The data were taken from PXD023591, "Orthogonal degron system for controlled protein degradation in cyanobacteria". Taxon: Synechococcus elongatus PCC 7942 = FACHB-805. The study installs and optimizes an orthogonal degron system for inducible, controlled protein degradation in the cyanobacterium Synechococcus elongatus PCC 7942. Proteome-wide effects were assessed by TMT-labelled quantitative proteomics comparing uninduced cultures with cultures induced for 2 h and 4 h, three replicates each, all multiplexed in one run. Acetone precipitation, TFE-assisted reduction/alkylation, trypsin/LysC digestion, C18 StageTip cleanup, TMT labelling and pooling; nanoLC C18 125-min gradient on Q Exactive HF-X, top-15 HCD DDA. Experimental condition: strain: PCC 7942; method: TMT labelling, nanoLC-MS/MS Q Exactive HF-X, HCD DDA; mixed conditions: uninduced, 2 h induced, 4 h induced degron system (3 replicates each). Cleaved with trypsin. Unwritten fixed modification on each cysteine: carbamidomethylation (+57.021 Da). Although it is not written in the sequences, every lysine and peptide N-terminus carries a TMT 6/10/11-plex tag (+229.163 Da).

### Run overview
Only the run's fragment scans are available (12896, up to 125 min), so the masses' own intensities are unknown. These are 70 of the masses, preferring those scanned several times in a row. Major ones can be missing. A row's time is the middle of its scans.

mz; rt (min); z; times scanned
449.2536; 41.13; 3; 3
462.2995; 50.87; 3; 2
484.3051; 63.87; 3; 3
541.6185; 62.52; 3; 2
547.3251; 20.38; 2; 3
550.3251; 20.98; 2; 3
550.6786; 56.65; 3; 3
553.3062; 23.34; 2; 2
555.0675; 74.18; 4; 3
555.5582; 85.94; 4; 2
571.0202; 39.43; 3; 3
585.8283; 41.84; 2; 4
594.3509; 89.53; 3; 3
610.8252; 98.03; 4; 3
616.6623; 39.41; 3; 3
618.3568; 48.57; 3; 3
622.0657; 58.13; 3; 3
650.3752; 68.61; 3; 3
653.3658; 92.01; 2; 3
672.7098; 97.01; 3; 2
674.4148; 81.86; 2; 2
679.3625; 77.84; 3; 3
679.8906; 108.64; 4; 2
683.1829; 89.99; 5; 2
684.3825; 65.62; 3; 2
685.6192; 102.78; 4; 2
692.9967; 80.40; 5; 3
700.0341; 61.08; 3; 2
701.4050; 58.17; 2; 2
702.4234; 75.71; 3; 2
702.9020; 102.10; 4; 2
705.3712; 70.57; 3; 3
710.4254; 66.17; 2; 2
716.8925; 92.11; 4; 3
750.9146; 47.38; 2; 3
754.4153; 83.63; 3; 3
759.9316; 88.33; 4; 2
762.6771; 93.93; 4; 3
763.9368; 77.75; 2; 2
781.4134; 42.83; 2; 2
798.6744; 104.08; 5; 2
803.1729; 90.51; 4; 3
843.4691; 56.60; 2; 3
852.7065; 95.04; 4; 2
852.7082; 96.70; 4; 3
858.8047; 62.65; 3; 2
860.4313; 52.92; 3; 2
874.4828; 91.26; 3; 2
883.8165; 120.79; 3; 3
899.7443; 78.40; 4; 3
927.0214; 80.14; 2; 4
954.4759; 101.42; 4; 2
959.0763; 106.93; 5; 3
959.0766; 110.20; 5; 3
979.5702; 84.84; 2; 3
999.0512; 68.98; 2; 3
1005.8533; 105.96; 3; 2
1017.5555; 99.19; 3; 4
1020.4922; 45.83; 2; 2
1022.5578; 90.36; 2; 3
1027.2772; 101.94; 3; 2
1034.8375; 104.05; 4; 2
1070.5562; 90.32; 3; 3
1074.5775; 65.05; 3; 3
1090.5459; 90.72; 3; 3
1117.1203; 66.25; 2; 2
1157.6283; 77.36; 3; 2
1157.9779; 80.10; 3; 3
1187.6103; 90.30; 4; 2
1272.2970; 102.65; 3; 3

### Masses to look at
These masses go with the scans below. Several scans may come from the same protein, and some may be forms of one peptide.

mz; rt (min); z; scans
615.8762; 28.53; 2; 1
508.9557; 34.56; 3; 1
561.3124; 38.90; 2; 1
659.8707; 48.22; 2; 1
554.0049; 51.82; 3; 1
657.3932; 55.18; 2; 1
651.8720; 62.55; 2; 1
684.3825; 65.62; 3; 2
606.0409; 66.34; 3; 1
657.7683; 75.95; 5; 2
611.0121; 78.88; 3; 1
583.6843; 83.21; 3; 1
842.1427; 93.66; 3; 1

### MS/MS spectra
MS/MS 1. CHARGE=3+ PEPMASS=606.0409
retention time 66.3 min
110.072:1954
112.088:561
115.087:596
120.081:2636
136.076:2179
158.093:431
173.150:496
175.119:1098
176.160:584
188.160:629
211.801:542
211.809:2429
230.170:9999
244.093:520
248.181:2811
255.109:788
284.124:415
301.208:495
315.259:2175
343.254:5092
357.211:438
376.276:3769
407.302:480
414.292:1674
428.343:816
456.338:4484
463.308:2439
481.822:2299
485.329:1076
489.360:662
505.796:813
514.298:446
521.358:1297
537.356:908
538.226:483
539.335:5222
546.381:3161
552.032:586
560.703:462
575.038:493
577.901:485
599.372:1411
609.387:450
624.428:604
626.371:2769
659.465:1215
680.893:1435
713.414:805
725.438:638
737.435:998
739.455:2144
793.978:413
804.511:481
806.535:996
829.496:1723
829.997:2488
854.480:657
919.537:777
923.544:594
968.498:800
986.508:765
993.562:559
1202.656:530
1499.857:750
Ions assigned: y1 +K 376.276; y2 +I 489.360; y3 +G 546.381; y4 +I 659.465; y5 +F 806.535; y6^2 +R 481.822; y7^2 +D 539.335; y10^2 +PAD 680.893; y11^2 +L 737.435; b1 +L 343.254; b2 +L 456.338; b4 +PA 624.428; b5 +D 739.455; b6 +D 854.480; b7^2 +R 505.796; b7-NH3 993.562; a1 315.259; a2 428.343; int(PAD) 284.124; Imm-R-NH3 112.088; Imm-F 120.081; tag ion 230.170
Proposed sequence: LLPADDRFIGIK (0.99)
Source protein: Uncharacterized protein (Synpcc7942_0682, Q31QF5)

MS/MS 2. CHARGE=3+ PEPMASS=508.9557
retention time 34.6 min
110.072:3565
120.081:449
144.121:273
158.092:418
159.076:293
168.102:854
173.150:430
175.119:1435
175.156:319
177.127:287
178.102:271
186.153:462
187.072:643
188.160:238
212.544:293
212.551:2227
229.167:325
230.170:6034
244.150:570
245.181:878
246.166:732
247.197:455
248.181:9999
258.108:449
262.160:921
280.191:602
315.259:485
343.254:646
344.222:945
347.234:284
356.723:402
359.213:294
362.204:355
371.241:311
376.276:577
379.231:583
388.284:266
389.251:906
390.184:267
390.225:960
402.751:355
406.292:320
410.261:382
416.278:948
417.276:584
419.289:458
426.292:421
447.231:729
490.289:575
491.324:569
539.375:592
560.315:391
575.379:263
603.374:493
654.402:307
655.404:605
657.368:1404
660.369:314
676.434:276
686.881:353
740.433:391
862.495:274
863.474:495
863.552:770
Ions assigned: y1 +R 175.119; y5 447.231; y6 +L 560.315; y7 +P 657.368; b1 +I 343.254; b2 +M[Oxidation] 490.289; b3 +I 603.374; b4 +H 740.433; y1-NH3 158.092; b2-CH4SO 426.292; b3-CH4SO 539.375; b4-CH4SO 676.434; a1 315.259; a3 575.379; Imm-H 110.072; tag ion 230.170
Proposed sequence: IM[Oxidation]IHQPLGGTGR (0.99)
Source protein: ATP-dependent Clp protease proteolytic subunit 3 (clpP3, Q9L4P3)

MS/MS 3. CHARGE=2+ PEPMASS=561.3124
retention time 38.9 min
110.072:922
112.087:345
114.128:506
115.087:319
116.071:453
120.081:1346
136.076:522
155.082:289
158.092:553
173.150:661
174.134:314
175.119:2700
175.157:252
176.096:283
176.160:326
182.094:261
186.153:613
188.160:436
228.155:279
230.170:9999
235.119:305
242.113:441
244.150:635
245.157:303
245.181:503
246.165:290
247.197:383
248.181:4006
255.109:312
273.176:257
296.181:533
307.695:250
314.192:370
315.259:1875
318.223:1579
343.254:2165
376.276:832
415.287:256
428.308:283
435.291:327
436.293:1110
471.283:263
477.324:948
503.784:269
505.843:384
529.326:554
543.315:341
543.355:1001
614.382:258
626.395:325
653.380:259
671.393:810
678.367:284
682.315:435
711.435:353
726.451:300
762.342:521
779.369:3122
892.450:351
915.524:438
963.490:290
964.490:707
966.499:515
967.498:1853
Ions assigned: y1 +R 175.119; y6 682.315; y7 +P 779.369; b1 +L 343.254; b5 671.393; y1-NH3 158.092; y7-NH3 762.342; b5-H2O 653.380; a1 315.259; int(PGS) 242.113; Imm-R-NH3 112.087; Imm-F 120.081; tag ion 230.170
Proposed sequence: LPGSSFER (0.99)
Source protein: ATP-dependent Clp protease proteolytic subunit 3 (clpP3, Q9L4P3)

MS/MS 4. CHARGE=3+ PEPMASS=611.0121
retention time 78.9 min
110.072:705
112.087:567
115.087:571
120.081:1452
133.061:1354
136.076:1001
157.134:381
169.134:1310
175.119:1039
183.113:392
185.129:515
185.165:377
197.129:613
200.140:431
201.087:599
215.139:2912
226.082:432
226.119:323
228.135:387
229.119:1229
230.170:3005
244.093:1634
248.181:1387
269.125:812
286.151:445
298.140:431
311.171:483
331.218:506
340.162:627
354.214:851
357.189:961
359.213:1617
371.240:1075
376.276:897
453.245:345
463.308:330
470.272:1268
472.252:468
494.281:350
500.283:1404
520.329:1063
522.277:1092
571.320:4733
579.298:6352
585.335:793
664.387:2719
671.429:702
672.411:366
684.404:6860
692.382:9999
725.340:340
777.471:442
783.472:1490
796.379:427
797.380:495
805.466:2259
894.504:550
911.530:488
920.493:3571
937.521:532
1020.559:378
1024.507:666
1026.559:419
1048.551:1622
Ions assigned: y2 +PV 215.139; y3 +R 371.240; y4 +E 500.283; y5 +A 571.320; y6 +I 684.404; y7 +V 783.472; y8 +Q 911.530; y9 +D 1026.559; b1 +E 359.213; b2 +Y 522.277; b3 +G 579.298; b4 +L 692.382; b5 +I 805.466; b6 +D 920.493; b7 +Q 1048.551; y2-H2O 197.129; y3-NH3 354.214; y8-NH3 894.504; a1 331.218; a2 494.281; a4 664.387; a5 777.471; a7 1020.559; int(IA-CO) 157.134; int(IA) 185.129; int(QV-CO) 200.140; int(AE) 201.087; int(QV) 228.135; int(ID) 229.119; int(DQ) 244.093; int(ER) 286.151; int(AER) 357.189; int(IAER) 470.272; Imm-R-NH3 112.087; Imm-Y 136.076; tag ion 230.170
Proposed sequence: EYGLIDQVIAERPV (0.99)
Source protein: ATP-dependent Clp protease proteolytic subunit 3 (clpP3, Q9L4P3)

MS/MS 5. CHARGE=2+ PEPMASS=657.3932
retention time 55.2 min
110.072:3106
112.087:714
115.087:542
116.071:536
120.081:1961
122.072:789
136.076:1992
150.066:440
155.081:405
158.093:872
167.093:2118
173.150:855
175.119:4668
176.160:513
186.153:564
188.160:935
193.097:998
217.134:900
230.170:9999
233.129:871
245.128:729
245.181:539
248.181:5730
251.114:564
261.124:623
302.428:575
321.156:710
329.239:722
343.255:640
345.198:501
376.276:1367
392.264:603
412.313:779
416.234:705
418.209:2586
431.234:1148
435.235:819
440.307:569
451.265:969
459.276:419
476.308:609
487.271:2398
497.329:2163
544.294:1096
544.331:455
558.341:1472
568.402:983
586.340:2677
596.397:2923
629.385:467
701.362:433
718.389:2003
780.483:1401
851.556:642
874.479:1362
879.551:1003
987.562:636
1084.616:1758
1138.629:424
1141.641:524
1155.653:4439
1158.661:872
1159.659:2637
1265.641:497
Ions assigned: y1 +R 175.119; y3 +PY 435.235; y6 +PSV 718.389; y8 +GV 874.479; y9 +I 987.562; b2 +PI 440.307; b3 +G 497.329; b4 +V 596.397; b6 +PS 780.483; b7 +V 879.551; y1-NH3 158.093; y2-NH3 321.156; y3-NH3 418.209; y6-NH3 701.362; a2 412.313; a4 568.402; a7 851.556; Imm-R-NH3 112.087; Imm-Y 136.076; tag ion 230.170
Proposed sequence: PIGVPSVPYR (0.99)
Source protein: ATP-dependent Clp protease proteolytic subunit 3 (clpP3, Q9L4P3)

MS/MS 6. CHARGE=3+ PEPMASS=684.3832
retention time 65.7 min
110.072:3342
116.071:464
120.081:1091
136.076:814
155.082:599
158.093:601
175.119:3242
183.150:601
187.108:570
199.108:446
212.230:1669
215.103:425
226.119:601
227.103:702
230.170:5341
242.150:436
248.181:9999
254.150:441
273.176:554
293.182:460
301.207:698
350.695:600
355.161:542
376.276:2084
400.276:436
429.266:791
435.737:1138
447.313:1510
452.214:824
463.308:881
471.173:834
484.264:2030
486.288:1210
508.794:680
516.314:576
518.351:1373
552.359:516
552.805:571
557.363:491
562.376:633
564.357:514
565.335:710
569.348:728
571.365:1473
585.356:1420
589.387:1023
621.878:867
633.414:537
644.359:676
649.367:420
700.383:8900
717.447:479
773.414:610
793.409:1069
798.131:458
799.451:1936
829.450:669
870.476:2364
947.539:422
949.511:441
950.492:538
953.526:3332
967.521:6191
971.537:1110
Ions assigned: y1 +R 175.119; y4 +IID 516.314; y6 +QE 773.414; y7^2 +P 435.737; y8 +P 967.521; y8^2 484.264; b1 +A 301.207; b2 +Q 429.266; b3 +G 486.288; b4 +V 585.356; b5 +D 700.383; b6 +V 799.451; b8 +AT 971.537; y1-NH3 158.093; y8-H2O 949.511; y8-NH3 950.492; b8-H2O 953.526; a4 557.363; int(VD-CO) 187.108; int(VD) 215.103; int(PQ) 226.119; int(PQE) 355.161; int(PPQE) 452.214; tag ion 230.170
Proposed sequence: AQGVDVATIPPQEIIDR (0.99)
Source protein: Uncharacterized protein (Synpcc7942_0682, Q31QF5)

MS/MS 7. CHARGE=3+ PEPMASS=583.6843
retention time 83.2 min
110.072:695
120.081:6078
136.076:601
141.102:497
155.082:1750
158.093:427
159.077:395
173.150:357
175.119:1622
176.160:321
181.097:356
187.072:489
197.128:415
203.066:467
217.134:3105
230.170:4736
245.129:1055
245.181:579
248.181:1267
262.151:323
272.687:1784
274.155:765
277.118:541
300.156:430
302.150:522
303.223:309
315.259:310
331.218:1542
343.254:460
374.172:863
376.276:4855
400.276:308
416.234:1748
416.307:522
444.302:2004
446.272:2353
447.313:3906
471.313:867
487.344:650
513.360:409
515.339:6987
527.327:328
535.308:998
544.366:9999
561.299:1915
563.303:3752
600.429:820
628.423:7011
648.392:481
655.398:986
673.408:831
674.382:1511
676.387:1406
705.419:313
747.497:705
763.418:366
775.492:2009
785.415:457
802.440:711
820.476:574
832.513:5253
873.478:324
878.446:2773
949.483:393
Ions assigned: y1 +K 376.276; y2 +A 447.313; y3 +P 544.366; y3^2 272.687; y4 +E 673.408; y5 +F 820.476; b1 +T 331.218; b2 +I 444.302; b3 +A 515.339; b4 +L 628.423; b5 +F 775.492; b6 +G 832.513; y4-H2O 655.398; a1 303.223; a2 416.307; a3 487.344; a4 600.429; a5 747.497; int(GP) 155.082; int(PF-CO) 217.134; int(PF) 245.129; int(FE) 277.118; int(FGP) 302.150; int(PFE) 374.172; Imm-F 120.081; tag ion 230.170
Proposed sequence: TIALFGPFEPAK (0.99)
Source protein: Uncharacterized protein (Synpcc7942_0682, Q31QF5)
Apparently also in the isolation window: GEFLSDAQLDALSR, 3+, precursor 584.31. Ions: y1 175.119; y2 262.151; b2 416.234; y4 446.272; y5 561.299; b3 563.303; y6 674.382; b4 676.387; b5 763.418; y7 802.440; y8 873.478; b6 878.446; b7 949.483

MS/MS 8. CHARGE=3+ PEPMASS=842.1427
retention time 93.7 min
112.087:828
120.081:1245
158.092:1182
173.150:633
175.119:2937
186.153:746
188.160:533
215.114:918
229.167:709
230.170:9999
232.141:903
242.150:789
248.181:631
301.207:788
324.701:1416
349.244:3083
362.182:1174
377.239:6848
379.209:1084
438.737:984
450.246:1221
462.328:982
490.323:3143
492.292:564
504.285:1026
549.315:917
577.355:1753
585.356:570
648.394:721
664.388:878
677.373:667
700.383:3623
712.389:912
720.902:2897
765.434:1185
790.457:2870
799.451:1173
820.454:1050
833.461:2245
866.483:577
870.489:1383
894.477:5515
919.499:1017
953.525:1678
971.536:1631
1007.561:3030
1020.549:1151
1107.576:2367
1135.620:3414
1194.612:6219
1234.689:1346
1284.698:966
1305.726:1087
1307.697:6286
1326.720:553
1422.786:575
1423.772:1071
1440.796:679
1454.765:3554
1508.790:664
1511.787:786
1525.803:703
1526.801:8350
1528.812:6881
Compared with scan 6, this peptide measures about 473.28 Da heavier. Shared peaks include scan 6's b1, b4, b5, b6, b8 and y1. Shifted by that mass, divided by the ion's charge: that scan's y8 to 1440.796 (y12 here), y8^2 to 720.902 (y12^2 here).
Ions assigned: y1 +R 175.119; y2 +G 232.141; y3 +F 379.209; y4 +L 492.292; y5 +R 648.394; y5^2 324.701; y12 1440.796; y12^2 720.902; b1 +A 301.207; b4 +QGV 585.356; b5 +D 700.383; b6 +V 799.451; b7 +A 870.489; b8 +T 971.536; y1-NH3 158.092; y2-NH3 215.114; y3-NH3 362.182; y11-NH3 1326.720; y12-H2O 1422.786; y12-NH3 1423.772; y12-NH3^2 712.389; b8-H2O 953.525; Imm-R-NH3 112.087; Imm-F 120.081; tag ion 230.170
Proposed sequence: AQGVDVATIPPQEIIDRLFGR (0.99)
Source protein: Uncharacterized protein (Synpcc7942_0682, Q31QF5)

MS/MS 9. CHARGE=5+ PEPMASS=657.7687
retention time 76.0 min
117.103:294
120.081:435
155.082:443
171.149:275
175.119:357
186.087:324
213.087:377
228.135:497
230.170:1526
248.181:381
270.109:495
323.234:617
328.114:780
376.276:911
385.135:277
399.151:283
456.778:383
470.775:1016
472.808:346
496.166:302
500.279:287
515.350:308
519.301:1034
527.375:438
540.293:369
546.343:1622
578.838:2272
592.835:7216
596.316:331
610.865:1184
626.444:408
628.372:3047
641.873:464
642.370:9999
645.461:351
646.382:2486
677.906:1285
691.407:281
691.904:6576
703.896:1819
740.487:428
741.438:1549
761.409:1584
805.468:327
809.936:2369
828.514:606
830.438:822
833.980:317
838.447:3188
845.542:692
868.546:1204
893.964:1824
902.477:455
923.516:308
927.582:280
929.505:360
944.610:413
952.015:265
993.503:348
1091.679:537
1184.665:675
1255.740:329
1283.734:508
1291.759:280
Ions assigned: y1 +K 376.276; y3 +LR 645.461; y3^2 323.234; y5 +AE 845.542; y6 +V 944.610; y6^2 472.808; y7 +F 1091.679; y7^2 546.343; y8^2 +E 610.865; y9 +A 1291.759; y9^2 646.382; y10^2 +D 703.896; y11^2 +D 761.409; y12^2 +P 809.936; y12^3 540.293; y13^2 +G 838.447; y14^2 +Q 902.477; y15^2 +V 952.015; b6^2 470.775; b7^2 +P 519.301; b8 +F 1184.665; b8^2 592.835; b9 +V 1283.734; b9^2 642.370; b10^2 +V 691.904; b11^2 +V 741.438; b12^2 +Q 805.468; b13^2 +G 833.980; y2-NH3 515.350; y5-NH3 828.514; y6-NH3 927.582; y14-NH3^2 893.964; b6-NH3 923.516; a9 1255.740; int(GP) 155.082; int(QG) 186.087; int(PD) 213.087; int(VQ) 228.135; int(GPD) 270.109; int(PDD) 328.114; int(GPDD) 385.135; int(PDDA) 399.151; Imm-F 120.081; tag ion 230.170
Proposed sequence: EQRPSLPFVVVQGPDDAEFVAELRK (0.99)
Source protein: Uncharacterized protein (Synpcc7942_0682, Q31QF5)
Apparently also in the isolation window: IALVNAGIVGM[Oxidation]TVSEVR, 3+, precursor 658.72. Ions: y1 175.119; b3 527.375; b4 626.444; b5 740.487; b7 868.546; y9 993.503

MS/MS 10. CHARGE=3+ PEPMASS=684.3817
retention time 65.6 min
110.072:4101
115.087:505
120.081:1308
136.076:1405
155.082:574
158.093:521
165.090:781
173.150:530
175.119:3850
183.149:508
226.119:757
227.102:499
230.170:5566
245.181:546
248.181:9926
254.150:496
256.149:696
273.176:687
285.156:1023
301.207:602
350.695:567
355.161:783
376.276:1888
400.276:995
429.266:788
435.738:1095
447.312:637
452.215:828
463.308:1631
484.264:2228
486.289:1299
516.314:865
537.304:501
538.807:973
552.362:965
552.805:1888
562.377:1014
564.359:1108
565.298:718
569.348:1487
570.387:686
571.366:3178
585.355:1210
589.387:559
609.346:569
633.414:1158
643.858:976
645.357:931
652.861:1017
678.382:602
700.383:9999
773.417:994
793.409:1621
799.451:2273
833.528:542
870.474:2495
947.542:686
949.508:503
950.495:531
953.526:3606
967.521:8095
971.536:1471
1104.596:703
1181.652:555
Same precursor as scan 6 and at about the same time. Recurring here: scan 6's b6, b8, y1, y4, y6, y7^2, y8 and y8^2.
Ions assigned: y1 +R 175.119; y4 +IID 516.314; y5 +E 645.357; y6 +Q 773.417; y7^2 +P 435.738; y8 +P 967.521; y8^2 484.264; b1 +A 301.207; b2 +Q 429.266; b3 +G 486.289; b4 +V 585.355; b5 +D 700.383; b6 +V 799.451; b8 +AT 971.536; y1-NH3 158.093; y8-H2O 949.508; y8-NH3 950.495; b8-H2O 953.526; precursor-H2O^3 678.382; int(PQ) 226.119; int(QGV) 285.156; int(PQE) 355.161; int(PPQE) 452.215; int(PPQEI) 565.298; tag ion 230.170
Proposed sequence: AQGVDVATIPPQEIIDR (0.99)
Source protein: Uncharacterized protein (Synpcc7942_0682, Q31QF5)

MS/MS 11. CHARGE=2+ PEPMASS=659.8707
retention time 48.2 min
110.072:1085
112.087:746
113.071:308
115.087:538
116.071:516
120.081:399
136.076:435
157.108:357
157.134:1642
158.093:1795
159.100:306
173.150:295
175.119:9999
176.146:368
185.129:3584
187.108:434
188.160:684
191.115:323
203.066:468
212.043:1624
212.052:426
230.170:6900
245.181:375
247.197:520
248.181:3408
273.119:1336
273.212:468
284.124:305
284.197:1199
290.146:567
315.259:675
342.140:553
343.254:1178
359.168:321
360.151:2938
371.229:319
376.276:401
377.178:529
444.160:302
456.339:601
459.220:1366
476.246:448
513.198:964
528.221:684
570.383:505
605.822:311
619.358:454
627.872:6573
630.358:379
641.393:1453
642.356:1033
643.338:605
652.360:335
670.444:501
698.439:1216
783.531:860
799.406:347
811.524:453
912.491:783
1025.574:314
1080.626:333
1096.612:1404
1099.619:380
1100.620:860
Ions assigned: y1 +R 175.119; y2 +D 290.146; b1 +L 343.254; b2 +L 456.339; b3 +N 570.383; b4 +Q 698.439; b5 +I 811.524; y1-H2O 157.108; y1-NH3 158.093; y2-NH3 273.119; y7-CH4SO 799.406; y8-CH4SO 912.491; b8-CH4SO 1080.626; a1 315.259; a4 670.444; a5 783.531; precursor-CH4SO^2 627.872; Imm-R-NH3 112.087; tag ion 230.170
Proposed sequence: LLNQIM[Oxidation]ADR (0.99)
Source protein: ATP-dependent Clp protease proteolytic subunit 3 (clpP3, Q9L4P3)

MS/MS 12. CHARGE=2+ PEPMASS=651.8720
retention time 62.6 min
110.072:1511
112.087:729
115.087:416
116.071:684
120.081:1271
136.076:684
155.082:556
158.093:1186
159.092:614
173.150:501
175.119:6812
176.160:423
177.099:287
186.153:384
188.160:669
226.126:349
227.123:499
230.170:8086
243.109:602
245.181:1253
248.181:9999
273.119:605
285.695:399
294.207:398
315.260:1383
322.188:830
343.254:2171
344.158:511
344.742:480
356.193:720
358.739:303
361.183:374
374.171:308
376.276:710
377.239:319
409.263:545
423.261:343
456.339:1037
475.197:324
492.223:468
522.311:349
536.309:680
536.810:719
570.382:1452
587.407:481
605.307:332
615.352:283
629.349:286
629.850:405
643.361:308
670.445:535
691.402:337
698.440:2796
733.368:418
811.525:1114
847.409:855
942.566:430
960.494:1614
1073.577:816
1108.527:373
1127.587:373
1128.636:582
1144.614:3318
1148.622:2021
Compared with scan 11, this peptide measures about 16.00 Da lighter. Shared peaks include that scan's b1, b2, b3, b4, b5 and y1.
Ions assigned: y1 +R 175.119; y3 +AD 361.183; y4 +M 492.223; y5 +I 605.307; y6 +Q 733.368; y7 +N 847.409; y8 +L 960.494; b1 +L 343.254; b2 +L 456.339; b3 +N 570.382; b4 +Q 698.440; b5 +I 811.525; b6 +M 942.566; b8 +AD 1128.636; y1-NH3 158.093; y2-NH3 273.119; y3-NH3 344.158; y4-NH3 475.197; a1 315.260; a4 670.445; precursor-NH3^2 643.361; int(LNQ) 356.193; Imm-R-NH3 112.087; tag ion 230.170
Proposed sequence: LLNQIMADR (0.99)
Source protein: ATP-dependent Clp protease proteolytic subunit 3 (clpP3, Q9L4P3)

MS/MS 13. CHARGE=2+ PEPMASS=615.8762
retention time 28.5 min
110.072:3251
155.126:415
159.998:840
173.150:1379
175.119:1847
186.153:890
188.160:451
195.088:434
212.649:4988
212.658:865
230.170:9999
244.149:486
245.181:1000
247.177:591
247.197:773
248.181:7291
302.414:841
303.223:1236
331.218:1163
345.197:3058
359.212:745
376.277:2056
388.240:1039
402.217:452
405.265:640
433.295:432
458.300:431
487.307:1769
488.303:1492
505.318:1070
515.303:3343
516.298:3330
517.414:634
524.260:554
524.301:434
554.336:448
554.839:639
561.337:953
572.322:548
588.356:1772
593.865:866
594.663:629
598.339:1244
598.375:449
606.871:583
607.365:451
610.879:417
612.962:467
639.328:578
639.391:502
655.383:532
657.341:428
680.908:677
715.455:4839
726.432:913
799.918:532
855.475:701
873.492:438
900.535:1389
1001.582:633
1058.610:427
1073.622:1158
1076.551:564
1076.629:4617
Ions assigned: y1 +K 376.277; y2 +E 505.318; y4 +PL 715.455; y6 +GQ 900.535; b1 +T 331.218; b2 +G 388.240; b3 +Q 516.298; b5 +PL 726.432; b6 +E 855.475; y2-H2O 487.307; a1 303.223; a3 488.303; precursor-H2O^2 606.871; precursor-NH3^2 607.365; tag ion 230.170
Proposed sequence: TGQPLEK (0.99)
Source protein: ATP-dependent Clp protease proteolytic subunit 3 (clpP3, Q9L4P3) (or a close relative)

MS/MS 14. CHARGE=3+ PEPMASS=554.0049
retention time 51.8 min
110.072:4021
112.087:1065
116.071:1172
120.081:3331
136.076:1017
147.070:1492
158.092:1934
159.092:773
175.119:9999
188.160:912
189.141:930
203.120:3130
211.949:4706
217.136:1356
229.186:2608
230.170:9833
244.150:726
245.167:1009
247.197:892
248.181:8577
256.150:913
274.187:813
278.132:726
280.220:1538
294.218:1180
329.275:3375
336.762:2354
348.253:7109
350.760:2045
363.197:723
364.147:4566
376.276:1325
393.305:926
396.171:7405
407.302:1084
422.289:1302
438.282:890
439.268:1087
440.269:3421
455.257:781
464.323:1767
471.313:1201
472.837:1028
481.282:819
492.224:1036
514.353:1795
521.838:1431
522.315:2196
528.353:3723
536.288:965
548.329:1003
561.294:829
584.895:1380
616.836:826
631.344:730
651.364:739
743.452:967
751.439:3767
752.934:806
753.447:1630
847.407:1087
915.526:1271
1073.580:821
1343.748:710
Relative to scan 12, the neutral mass is about 357.26 Da heavier. Shared peaks include scan 12's y1, y4 and y7.
Ions assigned: y1 +R 175.119; y4 +MAD 492.224; y7 +NQI 847.407; y9 +LL 1073.580; b1^2 +K 294.218; b2^2 +L 350.760; b3^2 +L 407.302; b4^2 +N 464.323; b5^2 +Q 528.353; b6^2 +I 584.895; b9^2 +MAD 743.452; y1-NH3 158.092; precursor-NH3^3 548.329; Imm-R-NH3 112.087; tag ion 230.170
Proposed sequence: KLLNQIMADR (0.99)
Source protein: ATP-dependent Clp protease proteolytic subunit 3 (clpP3, Q9L4P3)

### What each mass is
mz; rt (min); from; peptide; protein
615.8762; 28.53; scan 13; TGQPLEK; clpP3 (or a close relative)
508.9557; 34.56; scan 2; IM[Oxidation]IHQPLGGTGR; clpP3
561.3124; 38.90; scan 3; LPGSSFER; clpP3
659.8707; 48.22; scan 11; LLNQIM[Oxidation]ADR; clpP3
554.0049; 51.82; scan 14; KLLNQIMADR; clpP3
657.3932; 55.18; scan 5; PIGVPSVPYR; clpP3
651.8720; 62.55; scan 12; LLNQIMADR; clpP3
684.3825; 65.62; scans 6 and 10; AQGVDVATIPPQEIIDR; Uncharacterized protein (Q31QF5)
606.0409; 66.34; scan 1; LLPADDRFIGIK; Uncharacterized protein (Q31QF5)
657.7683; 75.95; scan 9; EQRPSLPFVVVQGPDDAEFVAELRK; Uncharacterized protein (Q31QF5)
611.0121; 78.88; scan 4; EYGLIDQVIAERPV; clpP3
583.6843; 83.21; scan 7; TIALFGPFEPAK; Uncharacterized protein (Q31QF5)
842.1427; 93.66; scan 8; AQGVDVATIPPQEIIDRLFGR; Uncharacterized protein (Q31QF5)

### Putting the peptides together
- Scans 1, 6, 7, 8, 9 and 10: 5 peptides of Uncharacterized protein (Synpcc7942_0682, Q31QF5). These scans cover residues 207-231 and 275-319 of its 319 residues.
- Scans 2, 3, 4, 5, 11, 12, 13 and 14: 7 peptides of ATP-dependent Clp protease proteolytic subunit 3 (clpP3, Q9L4P3). These scans cover residues 2-19, 123-134, 152-168 and 186-199 of its 199 residues. 1 of the peptides could also come from a close relative.